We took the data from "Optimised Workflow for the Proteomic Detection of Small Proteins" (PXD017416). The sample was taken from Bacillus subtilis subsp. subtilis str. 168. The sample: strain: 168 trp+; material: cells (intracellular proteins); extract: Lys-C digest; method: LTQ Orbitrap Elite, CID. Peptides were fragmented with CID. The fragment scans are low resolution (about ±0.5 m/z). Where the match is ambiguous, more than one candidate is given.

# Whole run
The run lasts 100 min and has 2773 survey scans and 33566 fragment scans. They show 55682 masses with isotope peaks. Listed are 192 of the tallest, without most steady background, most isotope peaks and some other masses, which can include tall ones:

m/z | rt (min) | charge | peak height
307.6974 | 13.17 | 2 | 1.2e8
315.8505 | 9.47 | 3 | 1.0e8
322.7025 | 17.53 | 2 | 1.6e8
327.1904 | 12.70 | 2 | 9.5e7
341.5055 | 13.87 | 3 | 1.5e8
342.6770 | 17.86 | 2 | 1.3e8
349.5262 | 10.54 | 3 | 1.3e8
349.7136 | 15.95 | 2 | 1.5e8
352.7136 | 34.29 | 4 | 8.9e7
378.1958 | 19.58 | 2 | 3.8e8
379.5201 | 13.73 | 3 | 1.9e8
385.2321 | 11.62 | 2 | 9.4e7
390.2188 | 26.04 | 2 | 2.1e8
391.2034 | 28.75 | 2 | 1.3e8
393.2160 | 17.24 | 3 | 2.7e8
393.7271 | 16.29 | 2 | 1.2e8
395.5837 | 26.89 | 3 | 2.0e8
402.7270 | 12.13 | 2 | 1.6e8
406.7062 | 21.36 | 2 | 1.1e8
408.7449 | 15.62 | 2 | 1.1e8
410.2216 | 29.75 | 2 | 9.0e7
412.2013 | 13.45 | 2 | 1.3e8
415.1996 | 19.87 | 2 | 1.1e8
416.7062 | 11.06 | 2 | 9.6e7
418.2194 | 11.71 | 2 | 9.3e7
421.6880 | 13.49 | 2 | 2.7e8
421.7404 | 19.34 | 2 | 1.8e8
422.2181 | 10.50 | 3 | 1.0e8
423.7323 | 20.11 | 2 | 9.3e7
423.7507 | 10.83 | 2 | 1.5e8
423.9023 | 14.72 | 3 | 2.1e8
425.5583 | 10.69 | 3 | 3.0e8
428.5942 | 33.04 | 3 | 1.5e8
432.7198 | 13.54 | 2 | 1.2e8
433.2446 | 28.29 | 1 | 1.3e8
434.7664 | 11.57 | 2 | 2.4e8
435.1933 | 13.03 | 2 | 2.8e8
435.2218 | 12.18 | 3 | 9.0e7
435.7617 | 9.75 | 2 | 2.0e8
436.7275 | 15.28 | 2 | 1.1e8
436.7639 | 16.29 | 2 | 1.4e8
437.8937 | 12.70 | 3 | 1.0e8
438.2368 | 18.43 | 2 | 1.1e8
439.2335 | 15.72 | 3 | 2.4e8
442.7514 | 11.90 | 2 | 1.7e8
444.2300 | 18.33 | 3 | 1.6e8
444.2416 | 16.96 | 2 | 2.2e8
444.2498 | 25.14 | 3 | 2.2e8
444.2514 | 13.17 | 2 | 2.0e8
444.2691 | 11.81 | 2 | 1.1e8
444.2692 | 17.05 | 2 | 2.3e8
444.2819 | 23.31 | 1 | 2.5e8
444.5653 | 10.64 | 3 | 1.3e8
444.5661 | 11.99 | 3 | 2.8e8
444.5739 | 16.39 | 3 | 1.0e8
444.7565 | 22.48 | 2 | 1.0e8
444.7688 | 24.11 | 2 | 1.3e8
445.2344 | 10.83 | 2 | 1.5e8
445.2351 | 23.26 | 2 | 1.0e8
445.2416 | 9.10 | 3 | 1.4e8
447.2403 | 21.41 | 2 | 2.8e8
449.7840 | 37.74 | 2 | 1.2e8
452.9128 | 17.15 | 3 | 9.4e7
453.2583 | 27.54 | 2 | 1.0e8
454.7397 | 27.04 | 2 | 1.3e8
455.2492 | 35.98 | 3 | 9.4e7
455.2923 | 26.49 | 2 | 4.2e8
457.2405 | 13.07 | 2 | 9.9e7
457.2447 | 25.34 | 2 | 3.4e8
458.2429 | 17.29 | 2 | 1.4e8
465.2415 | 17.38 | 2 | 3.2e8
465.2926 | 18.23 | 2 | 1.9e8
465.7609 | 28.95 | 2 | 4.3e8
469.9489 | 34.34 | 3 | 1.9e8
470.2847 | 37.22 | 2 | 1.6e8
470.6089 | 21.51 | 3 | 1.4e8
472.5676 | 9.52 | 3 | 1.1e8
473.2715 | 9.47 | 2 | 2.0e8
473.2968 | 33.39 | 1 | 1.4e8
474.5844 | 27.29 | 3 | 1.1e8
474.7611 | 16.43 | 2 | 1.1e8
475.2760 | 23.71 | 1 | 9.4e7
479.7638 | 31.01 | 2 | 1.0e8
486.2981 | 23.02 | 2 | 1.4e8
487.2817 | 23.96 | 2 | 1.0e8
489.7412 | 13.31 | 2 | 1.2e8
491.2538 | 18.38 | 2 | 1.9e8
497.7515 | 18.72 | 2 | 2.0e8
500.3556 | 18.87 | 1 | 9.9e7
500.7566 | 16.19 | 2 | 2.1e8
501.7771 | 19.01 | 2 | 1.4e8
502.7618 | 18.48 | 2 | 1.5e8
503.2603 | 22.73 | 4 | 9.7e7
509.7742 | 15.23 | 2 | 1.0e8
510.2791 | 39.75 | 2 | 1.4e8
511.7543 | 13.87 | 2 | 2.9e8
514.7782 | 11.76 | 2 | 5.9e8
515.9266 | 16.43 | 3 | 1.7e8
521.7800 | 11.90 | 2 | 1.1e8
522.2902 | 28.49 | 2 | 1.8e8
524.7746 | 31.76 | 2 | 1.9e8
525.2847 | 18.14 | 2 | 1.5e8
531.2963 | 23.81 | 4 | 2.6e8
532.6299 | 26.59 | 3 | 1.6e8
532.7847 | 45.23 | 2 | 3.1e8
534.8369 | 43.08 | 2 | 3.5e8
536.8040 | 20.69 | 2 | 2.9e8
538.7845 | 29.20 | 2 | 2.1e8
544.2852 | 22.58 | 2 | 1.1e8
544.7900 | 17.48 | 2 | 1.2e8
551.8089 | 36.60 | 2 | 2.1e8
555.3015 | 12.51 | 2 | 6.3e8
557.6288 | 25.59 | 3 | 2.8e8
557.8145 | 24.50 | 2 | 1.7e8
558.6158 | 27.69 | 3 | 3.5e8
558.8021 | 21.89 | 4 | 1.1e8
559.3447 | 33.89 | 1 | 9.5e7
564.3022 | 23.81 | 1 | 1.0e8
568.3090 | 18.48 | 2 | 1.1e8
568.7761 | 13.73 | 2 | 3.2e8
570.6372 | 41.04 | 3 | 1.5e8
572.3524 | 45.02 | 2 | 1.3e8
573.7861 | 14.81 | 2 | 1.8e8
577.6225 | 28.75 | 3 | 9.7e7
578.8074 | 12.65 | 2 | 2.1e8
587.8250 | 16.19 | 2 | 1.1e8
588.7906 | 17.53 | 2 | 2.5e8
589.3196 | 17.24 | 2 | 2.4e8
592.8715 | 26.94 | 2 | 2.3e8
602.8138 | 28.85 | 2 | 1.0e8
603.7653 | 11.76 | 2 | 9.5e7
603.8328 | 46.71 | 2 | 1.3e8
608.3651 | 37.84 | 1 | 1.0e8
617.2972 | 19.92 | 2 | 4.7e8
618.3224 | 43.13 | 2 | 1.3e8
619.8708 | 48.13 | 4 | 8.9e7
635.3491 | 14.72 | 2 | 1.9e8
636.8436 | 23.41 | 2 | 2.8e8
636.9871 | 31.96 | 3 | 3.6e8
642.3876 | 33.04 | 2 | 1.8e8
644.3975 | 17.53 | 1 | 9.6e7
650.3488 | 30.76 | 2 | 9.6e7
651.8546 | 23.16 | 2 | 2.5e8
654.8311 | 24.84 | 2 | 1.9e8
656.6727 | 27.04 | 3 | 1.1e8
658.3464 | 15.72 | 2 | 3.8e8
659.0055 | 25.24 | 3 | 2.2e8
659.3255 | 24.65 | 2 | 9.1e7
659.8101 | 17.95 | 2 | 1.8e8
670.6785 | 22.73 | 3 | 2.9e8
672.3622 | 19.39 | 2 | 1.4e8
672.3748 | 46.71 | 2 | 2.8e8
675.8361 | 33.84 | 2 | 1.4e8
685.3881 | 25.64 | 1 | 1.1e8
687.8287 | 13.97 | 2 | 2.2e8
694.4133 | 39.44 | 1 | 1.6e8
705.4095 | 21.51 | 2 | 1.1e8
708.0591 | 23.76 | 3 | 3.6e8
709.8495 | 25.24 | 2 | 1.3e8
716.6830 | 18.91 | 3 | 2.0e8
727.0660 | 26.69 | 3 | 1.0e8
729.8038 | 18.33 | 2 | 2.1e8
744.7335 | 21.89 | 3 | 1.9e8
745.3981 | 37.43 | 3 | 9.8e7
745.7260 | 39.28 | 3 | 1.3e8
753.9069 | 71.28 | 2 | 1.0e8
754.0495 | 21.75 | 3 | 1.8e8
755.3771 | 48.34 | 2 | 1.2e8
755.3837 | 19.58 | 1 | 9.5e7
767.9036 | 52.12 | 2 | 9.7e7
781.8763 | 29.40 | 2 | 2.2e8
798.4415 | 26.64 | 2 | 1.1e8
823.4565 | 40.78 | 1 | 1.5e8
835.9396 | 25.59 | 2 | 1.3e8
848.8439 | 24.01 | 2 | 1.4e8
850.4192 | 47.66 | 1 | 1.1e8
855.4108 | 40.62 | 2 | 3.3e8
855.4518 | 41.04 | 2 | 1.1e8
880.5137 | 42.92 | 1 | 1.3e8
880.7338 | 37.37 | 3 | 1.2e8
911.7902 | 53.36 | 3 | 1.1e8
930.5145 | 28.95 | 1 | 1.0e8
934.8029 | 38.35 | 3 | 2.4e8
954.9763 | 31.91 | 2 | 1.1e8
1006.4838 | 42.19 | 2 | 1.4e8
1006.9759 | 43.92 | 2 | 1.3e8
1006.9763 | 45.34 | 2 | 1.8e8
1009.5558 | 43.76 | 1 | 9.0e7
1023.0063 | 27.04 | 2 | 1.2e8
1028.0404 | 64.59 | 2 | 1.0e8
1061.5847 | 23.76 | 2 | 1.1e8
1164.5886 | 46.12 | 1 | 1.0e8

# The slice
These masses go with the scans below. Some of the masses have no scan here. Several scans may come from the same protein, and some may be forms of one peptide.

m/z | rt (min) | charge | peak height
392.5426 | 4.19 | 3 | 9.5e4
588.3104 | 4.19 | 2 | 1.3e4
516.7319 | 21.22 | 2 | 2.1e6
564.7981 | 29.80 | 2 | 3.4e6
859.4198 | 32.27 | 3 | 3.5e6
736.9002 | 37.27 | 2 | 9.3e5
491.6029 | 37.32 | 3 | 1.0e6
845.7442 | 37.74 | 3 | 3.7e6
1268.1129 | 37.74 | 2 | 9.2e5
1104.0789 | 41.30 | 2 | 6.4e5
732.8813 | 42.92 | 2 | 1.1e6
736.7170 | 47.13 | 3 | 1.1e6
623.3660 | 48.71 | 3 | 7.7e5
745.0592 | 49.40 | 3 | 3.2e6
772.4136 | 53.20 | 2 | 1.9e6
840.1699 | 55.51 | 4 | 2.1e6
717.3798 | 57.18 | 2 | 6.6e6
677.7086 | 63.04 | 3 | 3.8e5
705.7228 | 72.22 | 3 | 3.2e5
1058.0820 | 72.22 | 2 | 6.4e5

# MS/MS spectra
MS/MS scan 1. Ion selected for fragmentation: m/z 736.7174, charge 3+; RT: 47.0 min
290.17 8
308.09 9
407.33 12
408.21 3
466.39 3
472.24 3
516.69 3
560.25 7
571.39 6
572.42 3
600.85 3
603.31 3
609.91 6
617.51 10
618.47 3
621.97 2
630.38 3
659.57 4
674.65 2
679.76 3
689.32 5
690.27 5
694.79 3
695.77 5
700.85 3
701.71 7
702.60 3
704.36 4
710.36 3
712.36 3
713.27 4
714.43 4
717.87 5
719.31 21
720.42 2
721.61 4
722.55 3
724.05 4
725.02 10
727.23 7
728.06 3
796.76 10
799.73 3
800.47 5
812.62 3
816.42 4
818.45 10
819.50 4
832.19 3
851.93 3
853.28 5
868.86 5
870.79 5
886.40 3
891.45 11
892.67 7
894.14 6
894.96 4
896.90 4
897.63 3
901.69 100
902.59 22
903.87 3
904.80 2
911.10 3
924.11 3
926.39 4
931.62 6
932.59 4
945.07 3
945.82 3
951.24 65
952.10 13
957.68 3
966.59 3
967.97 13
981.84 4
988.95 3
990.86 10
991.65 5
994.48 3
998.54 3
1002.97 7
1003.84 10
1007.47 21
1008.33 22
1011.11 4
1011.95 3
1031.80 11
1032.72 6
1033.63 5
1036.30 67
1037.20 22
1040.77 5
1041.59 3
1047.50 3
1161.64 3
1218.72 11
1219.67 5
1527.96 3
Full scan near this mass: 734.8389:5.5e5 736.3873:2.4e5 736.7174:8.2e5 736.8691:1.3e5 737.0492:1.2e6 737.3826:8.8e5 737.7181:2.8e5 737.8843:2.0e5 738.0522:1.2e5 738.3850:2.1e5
Hits: no peptide assigned

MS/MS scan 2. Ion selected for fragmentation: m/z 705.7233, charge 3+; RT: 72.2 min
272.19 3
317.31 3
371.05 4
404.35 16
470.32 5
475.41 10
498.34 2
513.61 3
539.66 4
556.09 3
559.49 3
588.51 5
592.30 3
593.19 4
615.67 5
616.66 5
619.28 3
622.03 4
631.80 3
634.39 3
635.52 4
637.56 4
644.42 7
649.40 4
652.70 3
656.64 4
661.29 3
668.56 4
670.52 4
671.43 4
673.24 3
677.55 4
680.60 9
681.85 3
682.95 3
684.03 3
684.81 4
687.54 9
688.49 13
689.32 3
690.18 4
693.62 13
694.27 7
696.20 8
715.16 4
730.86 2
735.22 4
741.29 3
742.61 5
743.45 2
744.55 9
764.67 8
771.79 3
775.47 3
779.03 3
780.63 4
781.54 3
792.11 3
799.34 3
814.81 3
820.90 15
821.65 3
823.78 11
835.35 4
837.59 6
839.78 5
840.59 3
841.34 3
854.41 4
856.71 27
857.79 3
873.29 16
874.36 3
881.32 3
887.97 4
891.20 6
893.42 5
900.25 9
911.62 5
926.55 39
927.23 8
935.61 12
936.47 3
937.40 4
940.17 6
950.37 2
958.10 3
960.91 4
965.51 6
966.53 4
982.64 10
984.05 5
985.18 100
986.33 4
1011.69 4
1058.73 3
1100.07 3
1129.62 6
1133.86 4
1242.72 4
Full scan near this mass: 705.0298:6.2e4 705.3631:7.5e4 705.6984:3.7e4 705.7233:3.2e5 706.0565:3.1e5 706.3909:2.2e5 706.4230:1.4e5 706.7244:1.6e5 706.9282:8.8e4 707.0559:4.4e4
Hits: {"AEAVVC[+57.0215]APALFLEK[+27.9949]LASAVK": 0.90}
Marked peaks:
b19^2 985.18
b18-H2O^2 926.55
b16^2 856.71
y4 404.35
y16^2 873.29
b15^2 820.90
b18^2 935.61
y15^2 823.78
y5 475.41
b10 982.64
y7 744.55
b17^2 900.25
b14^2 764.67
b11 1129.62
b5 470.32
y6 588.51
b12 1242.72
y18^2 958.10
y3 317.31
b3 272.19

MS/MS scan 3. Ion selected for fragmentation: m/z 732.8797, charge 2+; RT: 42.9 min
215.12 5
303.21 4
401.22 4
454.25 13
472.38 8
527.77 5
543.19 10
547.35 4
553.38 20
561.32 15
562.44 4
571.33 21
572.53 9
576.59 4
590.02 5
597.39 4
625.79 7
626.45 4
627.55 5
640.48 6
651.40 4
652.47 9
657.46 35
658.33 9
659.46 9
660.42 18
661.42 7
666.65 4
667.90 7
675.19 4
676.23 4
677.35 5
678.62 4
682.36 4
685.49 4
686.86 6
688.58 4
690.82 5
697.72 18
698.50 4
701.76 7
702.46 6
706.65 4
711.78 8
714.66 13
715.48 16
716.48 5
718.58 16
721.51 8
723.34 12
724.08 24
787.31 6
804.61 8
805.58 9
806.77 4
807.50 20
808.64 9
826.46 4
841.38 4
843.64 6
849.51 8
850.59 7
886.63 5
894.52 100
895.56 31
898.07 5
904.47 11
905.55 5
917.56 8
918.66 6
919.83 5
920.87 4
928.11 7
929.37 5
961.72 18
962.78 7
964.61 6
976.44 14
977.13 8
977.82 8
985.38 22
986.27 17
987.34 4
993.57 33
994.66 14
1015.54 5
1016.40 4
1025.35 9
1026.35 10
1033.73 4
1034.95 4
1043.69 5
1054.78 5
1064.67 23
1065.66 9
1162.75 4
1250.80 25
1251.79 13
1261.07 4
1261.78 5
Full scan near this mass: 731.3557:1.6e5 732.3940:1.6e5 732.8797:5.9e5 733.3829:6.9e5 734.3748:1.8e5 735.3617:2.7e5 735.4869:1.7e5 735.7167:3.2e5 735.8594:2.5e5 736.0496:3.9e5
Hits: unknown

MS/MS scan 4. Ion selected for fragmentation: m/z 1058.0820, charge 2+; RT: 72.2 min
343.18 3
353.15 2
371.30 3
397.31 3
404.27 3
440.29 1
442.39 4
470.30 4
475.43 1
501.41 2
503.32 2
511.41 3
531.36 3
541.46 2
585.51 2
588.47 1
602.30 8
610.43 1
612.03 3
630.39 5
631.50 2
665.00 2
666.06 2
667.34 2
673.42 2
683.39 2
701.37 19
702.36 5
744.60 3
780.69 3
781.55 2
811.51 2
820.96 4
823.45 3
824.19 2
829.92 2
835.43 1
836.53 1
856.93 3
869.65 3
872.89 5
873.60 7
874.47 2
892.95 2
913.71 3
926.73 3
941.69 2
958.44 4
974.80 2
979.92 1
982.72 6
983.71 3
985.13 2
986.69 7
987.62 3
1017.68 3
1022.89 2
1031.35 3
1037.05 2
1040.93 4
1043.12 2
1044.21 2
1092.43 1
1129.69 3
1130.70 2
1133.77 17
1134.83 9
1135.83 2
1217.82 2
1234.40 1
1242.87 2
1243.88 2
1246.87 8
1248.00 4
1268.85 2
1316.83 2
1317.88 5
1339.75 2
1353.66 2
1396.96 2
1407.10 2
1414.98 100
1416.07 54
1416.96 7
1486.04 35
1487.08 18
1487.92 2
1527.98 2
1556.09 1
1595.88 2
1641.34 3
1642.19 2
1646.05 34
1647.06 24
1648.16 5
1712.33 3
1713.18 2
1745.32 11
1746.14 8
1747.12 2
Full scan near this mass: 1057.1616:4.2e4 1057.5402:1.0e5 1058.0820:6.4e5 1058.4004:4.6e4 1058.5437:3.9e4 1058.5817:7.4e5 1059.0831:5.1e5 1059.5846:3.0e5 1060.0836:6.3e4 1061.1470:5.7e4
The same neutral mass as scan 2, in a different charge state and at about the same time. The peaks in common include that scan's b5, b10, b11, y4, y5, y6 and y7.
Hits: {"AEAVVC[+57.0215]APALFLEK[+27.9949]LASAVK": 0.90}
Marked peaks:
y13 1414.98
y13 M+1 1416.07
y14 1486.04
y15 1646.05
y15 M+1 1647.06
b7 701.37
y14 M+1 1487.08
y10 1133.77
y10 M+1 1134.83
a6 602.30
y11 1246.87
y9 986.69
y8 873.60
b10 982.72
b6 630.39
b7 M+1 702.36
y12 1317.88
b5 470.30
y11 M+1 1248.00
a5 442.39
y9 M+1 987.62
y7 744.60
b9 869.65
b4 371.30
y4 404.27
b11 1129.69
b10 M+1 983.71
b7-H2O 683.39
a7 673.42
y8 M+1 874.47
b6 M+1 631.50
b11 M+1 1130.70
y5 475.43
y6 588.47

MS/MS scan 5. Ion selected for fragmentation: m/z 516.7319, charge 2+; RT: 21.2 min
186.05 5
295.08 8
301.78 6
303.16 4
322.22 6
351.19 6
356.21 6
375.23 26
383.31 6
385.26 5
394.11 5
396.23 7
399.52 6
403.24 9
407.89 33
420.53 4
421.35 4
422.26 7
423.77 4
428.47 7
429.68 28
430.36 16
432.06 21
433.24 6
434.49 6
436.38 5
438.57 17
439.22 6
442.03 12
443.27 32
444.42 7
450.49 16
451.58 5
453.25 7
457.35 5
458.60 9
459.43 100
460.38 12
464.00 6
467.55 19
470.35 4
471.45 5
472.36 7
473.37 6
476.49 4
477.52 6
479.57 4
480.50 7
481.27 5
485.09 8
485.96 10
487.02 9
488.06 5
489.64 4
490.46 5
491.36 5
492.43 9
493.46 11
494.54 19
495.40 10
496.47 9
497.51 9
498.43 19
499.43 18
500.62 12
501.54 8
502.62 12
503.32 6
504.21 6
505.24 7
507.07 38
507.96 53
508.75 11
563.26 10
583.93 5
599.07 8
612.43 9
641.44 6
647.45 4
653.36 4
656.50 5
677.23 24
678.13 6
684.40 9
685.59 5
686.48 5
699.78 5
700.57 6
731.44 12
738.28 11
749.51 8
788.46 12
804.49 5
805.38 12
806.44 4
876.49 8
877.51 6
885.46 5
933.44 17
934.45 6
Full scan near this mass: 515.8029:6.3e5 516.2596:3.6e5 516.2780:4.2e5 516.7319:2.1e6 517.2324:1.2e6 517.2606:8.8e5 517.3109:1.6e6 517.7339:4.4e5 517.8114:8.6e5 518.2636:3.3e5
Hits: {"VGAQNMHFE": 0.99}
Marked peaks:
prec-H2O^2 507.96
b8^2 443.27
y5 677.23
y3 432.06
y8 933.44
y7^2 438.57
y6 805.38
b7 738.28
y4 563.26
y6^2 403.24
y7 876.49
y2 295.08
b5-NH3 453.25
y3 M+1 433.24
b4 356.21
y5 M+1 678.13
y7 M+1 877.51
y8 M+1 934.45
b8 885.46
y6 M+1 806.44

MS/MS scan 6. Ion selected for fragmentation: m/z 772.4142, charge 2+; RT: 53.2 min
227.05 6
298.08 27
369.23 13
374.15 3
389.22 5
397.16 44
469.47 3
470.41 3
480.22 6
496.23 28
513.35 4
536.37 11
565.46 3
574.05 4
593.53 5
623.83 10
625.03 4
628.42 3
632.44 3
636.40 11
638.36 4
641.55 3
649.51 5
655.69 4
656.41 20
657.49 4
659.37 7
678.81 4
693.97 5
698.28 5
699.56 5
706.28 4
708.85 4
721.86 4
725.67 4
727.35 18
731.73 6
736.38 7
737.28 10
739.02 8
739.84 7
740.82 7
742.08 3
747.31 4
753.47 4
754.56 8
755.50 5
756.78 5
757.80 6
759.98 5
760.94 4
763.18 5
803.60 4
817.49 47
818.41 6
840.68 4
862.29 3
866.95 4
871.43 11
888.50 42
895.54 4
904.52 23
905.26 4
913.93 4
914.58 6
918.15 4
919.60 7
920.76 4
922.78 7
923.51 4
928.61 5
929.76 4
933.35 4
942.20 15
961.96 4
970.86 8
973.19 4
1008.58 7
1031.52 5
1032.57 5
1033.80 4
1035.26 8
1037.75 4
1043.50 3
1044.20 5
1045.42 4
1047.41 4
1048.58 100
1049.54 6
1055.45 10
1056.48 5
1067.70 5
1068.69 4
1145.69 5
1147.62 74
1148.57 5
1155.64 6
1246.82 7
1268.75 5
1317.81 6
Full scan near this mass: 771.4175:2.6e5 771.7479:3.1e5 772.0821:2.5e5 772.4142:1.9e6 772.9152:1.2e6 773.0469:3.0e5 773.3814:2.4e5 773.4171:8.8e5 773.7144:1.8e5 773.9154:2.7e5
Hits: {"[+26.0157]-AEAVVC[+57.0215]APALFLEK": 0.90}
Marked peaks:
y9 1048.58
y10 1147.62
y7 817.49
b4 397.16
y8 888.50
b5 496.23
b3 298.08
b6 656.41
b7 727.35
a4 369.23
y8-NH3 871.43
y4 536.37
y11^2 623.83
b10 1008.58
y9 M+1 1049.54
b2 227.05
b11 1155.64
y7 M+1 818.41
y12 1317.81
y5 649.51
y9-NH3 1031.52
y10 M+1 1148.57
b12 1268.75
y3 389.22
b9 895.54
b6 M+1 657.49
b6-H2O 638.36

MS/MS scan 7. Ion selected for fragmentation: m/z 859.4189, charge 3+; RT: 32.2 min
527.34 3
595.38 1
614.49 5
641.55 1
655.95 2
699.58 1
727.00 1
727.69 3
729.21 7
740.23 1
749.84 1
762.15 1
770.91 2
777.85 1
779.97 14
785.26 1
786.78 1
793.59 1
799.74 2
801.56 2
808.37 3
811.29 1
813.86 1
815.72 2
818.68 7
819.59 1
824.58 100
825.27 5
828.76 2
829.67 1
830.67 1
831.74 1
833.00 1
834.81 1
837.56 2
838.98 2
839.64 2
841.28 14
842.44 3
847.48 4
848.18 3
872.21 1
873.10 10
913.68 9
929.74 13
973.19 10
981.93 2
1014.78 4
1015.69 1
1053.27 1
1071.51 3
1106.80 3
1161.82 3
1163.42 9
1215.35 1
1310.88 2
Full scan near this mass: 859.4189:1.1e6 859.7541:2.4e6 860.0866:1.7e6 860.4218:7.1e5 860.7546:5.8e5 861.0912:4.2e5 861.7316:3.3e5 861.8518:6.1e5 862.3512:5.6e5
Hits: {"[+57.0215]-VGAQNMHFEESGAFTGEISPVALK": 0.20, "VGAQNMH[+57.0215]FEESGAFTGEISPVALK": 0.05, "VGAQNM[+57.0215]HFEESGAFTGEISPVALK": 0.05}
Same sequence; the site is what is uncertain.
Marked peaks under the best match:
b18-H2O^2 973.19
y9 913.68
y6 614.49
y10 1014.78
b9 1071.51
y11 1161.82
y7 727.69
b18^2 981.93
y10 M+1 1015.69

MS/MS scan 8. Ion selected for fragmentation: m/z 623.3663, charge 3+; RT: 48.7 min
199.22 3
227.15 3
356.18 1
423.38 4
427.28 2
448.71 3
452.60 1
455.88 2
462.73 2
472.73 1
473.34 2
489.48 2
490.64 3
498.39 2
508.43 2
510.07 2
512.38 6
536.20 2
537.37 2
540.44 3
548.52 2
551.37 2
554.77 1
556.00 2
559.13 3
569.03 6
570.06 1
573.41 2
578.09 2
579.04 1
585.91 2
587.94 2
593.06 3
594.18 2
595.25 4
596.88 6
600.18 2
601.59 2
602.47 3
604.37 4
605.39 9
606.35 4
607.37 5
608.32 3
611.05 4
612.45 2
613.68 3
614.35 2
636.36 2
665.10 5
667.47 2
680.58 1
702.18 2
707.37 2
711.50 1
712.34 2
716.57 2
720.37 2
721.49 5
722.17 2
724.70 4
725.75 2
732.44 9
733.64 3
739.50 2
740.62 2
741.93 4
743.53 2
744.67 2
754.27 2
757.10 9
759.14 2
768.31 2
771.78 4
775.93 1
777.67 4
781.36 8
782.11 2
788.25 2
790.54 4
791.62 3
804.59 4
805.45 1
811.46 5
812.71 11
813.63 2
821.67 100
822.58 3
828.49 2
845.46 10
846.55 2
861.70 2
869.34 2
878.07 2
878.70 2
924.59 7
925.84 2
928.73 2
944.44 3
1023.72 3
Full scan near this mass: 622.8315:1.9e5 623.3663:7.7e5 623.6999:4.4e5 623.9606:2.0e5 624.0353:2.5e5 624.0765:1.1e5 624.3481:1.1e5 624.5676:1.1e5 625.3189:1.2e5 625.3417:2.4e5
Hits: {"LIEALDRIVLNEQTLK": 0.99}
Marked peaks:
y14^2 821.67
y14-H2O^2 812.71
y7 845.46
y13^2 757.10
y6 732.44
b8 924.59
b7 811.46
y10^2 607.37
y12^2 721.49
b9 1023.72
y8 944.44
b5 540.44
a2 199.22
b2 227.15
y15^2 878.07
b4 427.28
y7 M+1 846.55

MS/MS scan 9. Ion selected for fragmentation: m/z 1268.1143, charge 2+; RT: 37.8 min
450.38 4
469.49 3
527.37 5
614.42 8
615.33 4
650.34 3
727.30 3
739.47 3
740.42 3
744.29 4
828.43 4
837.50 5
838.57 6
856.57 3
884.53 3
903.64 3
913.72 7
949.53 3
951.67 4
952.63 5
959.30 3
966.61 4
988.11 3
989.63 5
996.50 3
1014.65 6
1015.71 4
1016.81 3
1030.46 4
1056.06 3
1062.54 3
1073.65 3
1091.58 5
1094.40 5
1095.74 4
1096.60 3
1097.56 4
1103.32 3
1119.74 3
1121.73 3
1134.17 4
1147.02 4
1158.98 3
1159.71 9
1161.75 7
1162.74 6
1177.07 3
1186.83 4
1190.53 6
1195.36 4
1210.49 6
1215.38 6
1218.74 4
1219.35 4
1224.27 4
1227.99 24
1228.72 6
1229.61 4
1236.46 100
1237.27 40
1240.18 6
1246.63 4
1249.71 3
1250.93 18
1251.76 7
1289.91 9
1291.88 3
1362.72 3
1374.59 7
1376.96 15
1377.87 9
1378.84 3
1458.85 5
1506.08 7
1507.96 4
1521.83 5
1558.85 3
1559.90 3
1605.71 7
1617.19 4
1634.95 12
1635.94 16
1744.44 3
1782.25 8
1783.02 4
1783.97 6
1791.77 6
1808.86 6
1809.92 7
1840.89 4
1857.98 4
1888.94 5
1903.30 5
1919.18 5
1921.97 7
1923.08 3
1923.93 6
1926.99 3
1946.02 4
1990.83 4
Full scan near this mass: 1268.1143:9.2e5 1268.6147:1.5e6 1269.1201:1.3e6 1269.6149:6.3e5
Hits: {"VGAQNM[+15.9949]HFEESGAFTGEISPVALK": 0.99}
Marked peaks:
y14 1376.96
y16 1634.95
b10 1159.71
y13 1289.91
y14 M+1 1377.87
y6 614.42
y11 1161.75
b13 1374.59
b17 M+1 1809.92
b15-NH3 1605.71
y9 913.72
b18 1921.97
b11-H2O 1228.72
y10 1014.65
y11 M+1 1162.74
y8-H2O 838.57
b17 1808.86
y5 527.37
b14 1521.83
y18 1919.18
b9 1030.46
y10 M+1 1015.71
y6 M+1 615.33
b11 1246.63
b8-NH3 884.53
b18 M+1 1923.08
y8 856.57

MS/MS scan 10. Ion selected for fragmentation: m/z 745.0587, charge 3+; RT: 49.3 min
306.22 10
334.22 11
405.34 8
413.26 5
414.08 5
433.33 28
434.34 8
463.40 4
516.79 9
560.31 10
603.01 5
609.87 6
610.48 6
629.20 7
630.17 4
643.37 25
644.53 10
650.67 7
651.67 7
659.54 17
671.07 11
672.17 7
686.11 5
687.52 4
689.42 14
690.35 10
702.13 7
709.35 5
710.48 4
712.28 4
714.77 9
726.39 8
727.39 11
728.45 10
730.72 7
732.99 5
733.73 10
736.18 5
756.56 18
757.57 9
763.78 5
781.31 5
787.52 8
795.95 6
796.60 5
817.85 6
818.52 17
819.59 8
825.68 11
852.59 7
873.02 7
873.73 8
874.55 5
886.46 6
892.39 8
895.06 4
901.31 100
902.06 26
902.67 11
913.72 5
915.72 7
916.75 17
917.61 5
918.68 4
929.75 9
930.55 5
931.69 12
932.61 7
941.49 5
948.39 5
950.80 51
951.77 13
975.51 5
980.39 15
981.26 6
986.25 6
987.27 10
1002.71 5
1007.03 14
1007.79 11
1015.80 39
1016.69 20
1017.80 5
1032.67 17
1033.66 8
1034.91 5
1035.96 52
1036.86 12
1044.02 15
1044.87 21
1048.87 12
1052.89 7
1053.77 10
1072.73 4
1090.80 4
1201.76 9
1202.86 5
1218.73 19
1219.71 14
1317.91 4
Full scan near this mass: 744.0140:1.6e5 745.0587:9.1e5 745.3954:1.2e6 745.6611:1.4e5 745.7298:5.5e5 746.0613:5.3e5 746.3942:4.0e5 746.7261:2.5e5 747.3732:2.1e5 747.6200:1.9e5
Hits: {"[+26.0157]-HGIVPIIC[+57.0215]VGETLEEREAGK": 0.85}
Marked peaks:
y16^2 901.31
y19^2 1035.96
y17^2 950.80
b18^2 1015.80
b4 433.33
y11 1218.73
b7 756.56
y7 818.52
y12^2 659.54
b8 916.75
y9 1032.67
b17^2 980.39
b19^2 1044.02
y6 689.42
y11 M+1 1219.71
y8 931.69
b3 334.22
a3 306.22
y5 560.31
b7 M+1 757.57
b11 1201.76
y9 M+1 1033.66
a4 405.34
b4 M+1 434.34
y7 M+1 819.59
y8 M+1 932.61
b16^2 915.72
y15^2 852.59
y11^2 609.87
b8 M+1 917.61
b11 M+1 1202.86
b10 1072.73
y12 1317.91

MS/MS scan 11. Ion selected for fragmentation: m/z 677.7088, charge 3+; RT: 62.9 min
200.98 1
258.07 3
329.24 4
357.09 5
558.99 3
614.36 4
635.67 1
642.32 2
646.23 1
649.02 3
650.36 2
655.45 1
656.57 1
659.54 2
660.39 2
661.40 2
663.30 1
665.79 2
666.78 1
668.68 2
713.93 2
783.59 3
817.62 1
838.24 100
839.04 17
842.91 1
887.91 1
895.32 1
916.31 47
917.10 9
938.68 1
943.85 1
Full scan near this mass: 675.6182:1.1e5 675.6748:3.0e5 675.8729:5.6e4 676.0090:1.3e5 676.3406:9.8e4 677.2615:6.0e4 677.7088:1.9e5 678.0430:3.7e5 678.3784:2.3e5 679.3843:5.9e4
Hits: {"SLGVPDAAARLYSVLEELK": 0.90}
Marked peaks:
y15^2 838.24
y17^2 916.31
b4 357.09
a4 329.24
y5-NH3 614.36
b3 258.07
y15^3 558.99
y18^3 649.02

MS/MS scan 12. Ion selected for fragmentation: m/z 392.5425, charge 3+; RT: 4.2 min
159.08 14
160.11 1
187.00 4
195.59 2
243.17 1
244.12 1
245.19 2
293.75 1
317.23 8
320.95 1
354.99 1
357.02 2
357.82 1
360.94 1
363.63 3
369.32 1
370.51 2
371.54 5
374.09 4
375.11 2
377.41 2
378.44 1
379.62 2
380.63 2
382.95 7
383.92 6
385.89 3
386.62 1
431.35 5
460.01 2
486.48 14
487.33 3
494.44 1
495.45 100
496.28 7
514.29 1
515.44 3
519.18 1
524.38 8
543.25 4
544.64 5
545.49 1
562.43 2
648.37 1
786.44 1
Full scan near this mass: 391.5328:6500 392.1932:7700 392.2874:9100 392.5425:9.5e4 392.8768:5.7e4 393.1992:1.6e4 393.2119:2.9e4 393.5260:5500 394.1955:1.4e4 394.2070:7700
Hits: {"SVAREAGDRSK": 0.99}
Marked peaks:
y9^2 495.45
a2 159.08
y9-H2O^2 486.48
y6^2 317.23
b2 187.00
b5 543.25
b10^2 515.44
y3^2 195.59
y8^2 460.01

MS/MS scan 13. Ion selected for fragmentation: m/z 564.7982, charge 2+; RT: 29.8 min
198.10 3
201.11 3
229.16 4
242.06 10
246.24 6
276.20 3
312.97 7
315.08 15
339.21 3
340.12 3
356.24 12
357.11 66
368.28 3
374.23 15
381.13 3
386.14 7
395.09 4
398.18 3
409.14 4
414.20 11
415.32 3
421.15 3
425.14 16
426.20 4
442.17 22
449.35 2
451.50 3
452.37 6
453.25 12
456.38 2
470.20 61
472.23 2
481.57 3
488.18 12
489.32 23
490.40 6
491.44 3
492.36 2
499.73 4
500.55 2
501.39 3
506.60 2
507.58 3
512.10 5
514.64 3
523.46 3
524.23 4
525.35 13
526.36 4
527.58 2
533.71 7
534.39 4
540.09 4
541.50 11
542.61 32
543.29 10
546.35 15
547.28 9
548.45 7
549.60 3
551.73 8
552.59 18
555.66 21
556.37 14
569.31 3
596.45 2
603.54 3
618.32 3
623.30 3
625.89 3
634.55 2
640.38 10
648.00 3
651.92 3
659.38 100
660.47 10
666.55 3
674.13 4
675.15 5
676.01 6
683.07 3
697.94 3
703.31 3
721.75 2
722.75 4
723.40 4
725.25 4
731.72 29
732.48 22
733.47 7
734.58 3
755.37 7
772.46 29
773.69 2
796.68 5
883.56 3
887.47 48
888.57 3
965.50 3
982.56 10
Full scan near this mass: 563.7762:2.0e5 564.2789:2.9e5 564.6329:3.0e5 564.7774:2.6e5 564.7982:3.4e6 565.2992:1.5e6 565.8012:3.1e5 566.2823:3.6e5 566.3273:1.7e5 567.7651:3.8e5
Hits: {"[+26.0157]-TNDLVADQVK": 0.80}
Marked peaks:
y6 659.38
b3 357.11
b4 470.20
y8 887.47
y7 772.46
y4 489.32
a4 442.17
prec-H2O^2 555.66
y3 374.23
b4-NH3 453.25
y3-H2O 356.24
b2 242.06
b6 640.38
b9 982.56
y6 M+1 660.47
y5-NH3 543.29
b7 755.37
y2 246.24
y4 M+1 490.40
y2-NH3 229.16
b3-NH3 340.12
b9-NH3 965.50
b6-NH3 623.30
b5 569.31
b3-H2O 339.21
y8 M+1 888.57
y4-NH3 472.23

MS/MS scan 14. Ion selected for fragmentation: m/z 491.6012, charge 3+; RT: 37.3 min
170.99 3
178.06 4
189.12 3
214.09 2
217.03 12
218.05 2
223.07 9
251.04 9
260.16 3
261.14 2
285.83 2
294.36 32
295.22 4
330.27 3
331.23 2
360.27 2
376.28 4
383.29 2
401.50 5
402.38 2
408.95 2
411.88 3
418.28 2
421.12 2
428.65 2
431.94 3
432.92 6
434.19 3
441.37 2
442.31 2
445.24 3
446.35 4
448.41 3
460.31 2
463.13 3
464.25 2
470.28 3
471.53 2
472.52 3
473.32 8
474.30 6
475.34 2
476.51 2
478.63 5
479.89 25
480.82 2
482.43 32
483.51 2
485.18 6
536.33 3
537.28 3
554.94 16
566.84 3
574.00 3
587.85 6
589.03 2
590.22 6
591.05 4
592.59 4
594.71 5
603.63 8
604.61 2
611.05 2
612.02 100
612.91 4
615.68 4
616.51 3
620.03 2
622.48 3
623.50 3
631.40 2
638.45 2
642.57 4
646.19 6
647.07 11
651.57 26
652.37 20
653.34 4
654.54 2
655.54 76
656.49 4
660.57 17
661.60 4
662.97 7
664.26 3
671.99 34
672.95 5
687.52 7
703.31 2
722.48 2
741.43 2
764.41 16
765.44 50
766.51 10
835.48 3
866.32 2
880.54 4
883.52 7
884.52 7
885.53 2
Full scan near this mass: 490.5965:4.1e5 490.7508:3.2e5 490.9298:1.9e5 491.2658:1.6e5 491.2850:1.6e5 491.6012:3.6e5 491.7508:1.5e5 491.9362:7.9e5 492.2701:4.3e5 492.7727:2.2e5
Hits: {"YSNLMILRTFSK": 0.99}
Marked peaks:
y10^2 612.02
y11^2 655.54
y4 482.43
y9^2 554.94
y2-NH3 217.03
b2 251.04
a2 223.07
b7 835.48
y4 M+1 483.51

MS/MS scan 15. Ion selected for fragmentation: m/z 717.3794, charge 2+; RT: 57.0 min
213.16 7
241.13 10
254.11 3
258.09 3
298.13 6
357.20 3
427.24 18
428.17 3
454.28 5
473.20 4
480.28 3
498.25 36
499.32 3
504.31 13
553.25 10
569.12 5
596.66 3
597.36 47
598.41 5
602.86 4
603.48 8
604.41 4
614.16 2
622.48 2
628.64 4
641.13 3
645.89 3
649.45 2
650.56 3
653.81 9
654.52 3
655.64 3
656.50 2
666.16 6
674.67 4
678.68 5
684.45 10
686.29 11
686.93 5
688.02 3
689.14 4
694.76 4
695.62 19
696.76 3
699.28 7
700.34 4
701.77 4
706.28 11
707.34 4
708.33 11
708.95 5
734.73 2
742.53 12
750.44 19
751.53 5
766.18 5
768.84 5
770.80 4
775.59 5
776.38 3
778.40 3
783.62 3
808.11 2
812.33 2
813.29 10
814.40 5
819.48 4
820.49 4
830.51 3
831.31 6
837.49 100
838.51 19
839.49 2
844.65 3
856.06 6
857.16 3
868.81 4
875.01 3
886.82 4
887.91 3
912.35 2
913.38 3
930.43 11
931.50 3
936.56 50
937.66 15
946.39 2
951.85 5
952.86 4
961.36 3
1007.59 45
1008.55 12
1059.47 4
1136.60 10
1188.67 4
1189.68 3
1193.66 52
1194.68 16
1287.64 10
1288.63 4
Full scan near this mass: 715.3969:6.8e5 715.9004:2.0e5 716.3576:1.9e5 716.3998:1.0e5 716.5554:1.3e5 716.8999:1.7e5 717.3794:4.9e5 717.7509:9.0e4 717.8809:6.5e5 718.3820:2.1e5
Hits: {"[+26.0157]-TLGEAVSFVEEVK": 0.90}
Marked peaks:
y7 837.49
y11 1193.66
y8 936.56
b6 597.36
y9 1007.59
b5 498.25
y6 750.44
y7 M+1 838.51
b4 427.24
y11 M+1 1194.68
y8 M+1 937.66
y4 504.31
y9 M+1 1008.55
b9 930.43
prec-H2O^2 708.33
b12 1287.64
b7 684.45
b2 241.13
y10 1136.60
y12^2 653.81
y5 603.48
a2 213.16
b3 298.13
y6 M+1 751.53
b6 M+1 598.41
b10 1059.47
y7-H2O 819.48
y5 M+1 604.41
b11 1188.67
y3-H2O 357.20
b5 M+1 499.32
b4 M+1 428.17
b5-H2O 480.28
b9 M+1 931.50
b11 M+1 1189.68

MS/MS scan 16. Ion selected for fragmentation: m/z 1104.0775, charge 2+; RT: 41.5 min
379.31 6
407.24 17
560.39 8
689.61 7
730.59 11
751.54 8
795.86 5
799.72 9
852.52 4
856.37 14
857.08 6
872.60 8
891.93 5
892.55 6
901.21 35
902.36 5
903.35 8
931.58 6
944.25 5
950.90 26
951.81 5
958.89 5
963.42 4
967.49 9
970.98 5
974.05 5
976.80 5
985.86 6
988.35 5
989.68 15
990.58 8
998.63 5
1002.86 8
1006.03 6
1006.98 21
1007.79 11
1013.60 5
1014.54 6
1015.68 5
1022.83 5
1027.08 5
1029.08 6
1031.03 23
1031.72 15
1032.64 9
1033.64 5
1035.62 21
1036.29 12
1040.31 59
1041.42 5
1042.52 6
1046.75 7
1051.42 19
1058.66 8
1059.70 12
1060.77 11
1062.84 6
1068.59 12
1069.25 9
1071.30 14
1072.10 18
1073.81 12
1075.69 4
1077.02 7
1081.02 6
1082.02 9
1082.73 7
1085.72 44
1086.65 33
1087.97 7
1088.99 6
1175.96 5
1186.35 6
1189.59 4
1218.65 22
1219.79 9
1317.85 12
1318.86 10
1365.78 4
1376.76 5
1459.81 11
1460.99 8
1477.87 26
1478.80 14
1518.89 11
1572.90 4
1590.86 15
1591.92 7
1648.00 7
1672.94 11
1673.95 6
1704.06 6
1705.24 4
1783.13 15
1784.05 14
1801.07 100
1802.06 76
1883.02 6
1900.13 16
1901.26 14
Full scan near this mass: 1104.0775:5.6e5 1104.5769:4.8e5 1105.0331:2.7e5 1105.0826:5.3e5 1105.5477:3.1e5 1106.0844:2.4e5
Compared with scan 10, this peptide measures about 26.01 Da lighter. Recurring here: scan 10's y6, y8, y11, y12, y15^2, y16^2, y17^2 and y19^2. Moved by the same mass: scan 10's b4 to 407.24, b7 to 730.59, b10 to 1046.75.
Hits: {"HGIVPIIC[+57.0215]VGETLEEREAGK": 0.99}
Marked peaks:
y16 1801.07
y16 M+1 1802.06
y16^2 901.21
y13 1477.87
y17^2 950.90
y11 1218.65
y19^2 1035.62
b4 407.24
y17 1900.13
b9 989.68
y14 1590.86
y17 M+1 1901.26
y13 M+1 1478.80
y12 1317.85
b7 730.59
b14 1518.89
y13-H2O 1459.81
y12 M+1 1318.86
y11 M+1 1219.79
y5 560.39
b8-H2O 872.60
b9 M+1 990.58
y13-H2O M+1 1460.99
b15 1648.00
y14 M+1 1591.92
b10 1046.75
y6 689.61
y9-H2O 1014.54
y17-NH3 1883.02
y15 1704.06
a4 379.31
y8 931.58
y15 M+1 1705.24
y15^2 852.52
y14-H2O 1572.90

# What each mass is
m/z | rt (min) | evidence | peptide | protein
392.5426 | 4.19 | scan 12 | SVAREAGDRSK | nusA
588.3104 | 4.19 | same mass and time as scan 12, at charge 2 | SVAREAGDRSK | nusA
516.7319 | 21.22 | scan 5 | VGAQNMHFE | tpiA
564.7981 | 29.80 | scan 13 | [+26.0157]-TNDLVADQVK (uncertain) | tpiA, if the peptide is right
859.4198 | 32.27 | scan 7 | [+57.0215]-VGAQNMHFEESGAFTGEISPVALK (only a guess) | tpiA, if the peptide is right
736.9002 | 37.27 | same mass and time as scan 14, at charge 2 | YSNLMILRTFSK | hisC
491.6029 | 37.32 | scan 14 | YSNLMILRTFSK | hisC
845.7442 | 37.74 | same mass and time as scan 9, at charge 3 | VGAQNM[+15.9949]HFEESGAFTGEISPVALK | tpiA
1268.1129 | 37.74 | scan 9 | VGAQNM[+15.9949]HFEESGAFTGEISPVALK | tpiA
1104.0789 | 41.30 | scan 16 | HGIVPIIC[+57.0215]VGETLEEREAGK | tpiA
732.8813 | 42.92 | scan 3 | unknown | -
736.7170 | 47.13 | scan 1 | unknown | -
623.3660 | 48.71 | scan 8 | LIEALDRIVLNEQTLK | murG
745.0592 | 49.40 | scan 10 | [+26.0157]-HGIVPIIC[+57.0215]VGETLEEREAGK | tpiA
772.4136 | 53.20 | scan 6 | [+26.0157]-AEAVVC[+57.0215]APALFLEK | tpiA
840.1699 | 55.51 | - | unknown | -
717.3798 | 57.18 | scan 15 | [+26.0157]-TLGEAVSFVEEVK | tpiA
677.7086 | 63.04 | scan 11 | SLGVPDAAARLYSVLEELK | murG
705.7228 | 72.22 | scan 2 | AEAVVC[+57.0215]APALFLEK[+27.9949]LASAVK | tpiA
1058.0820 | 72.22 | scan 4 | AEAVVC[+57.0215]APALFLEK[+27.9949]LASAVK | tpiA

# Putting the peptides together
- Scans 2, 4, 5, 6, 9, 10, 15 and 16: 6 peptides of Triosephosphate isomerase (tpiA, P27876). These scans cover residues 15-27, 36-55, 61-84 and 119-138 of its 253 residues. Scans 7 and 13 may belong here too.
- Scans 8 and 11: 2 peptides of UDP-N-acetylglucosamine--N-acetylmuramyl-(pentapeptide) pyrophosphoryl-undecaprenol N-acetylglucosamine transferase (murG, P37585). These scans cover residues 321-336 and 344-362 of its 363 residues.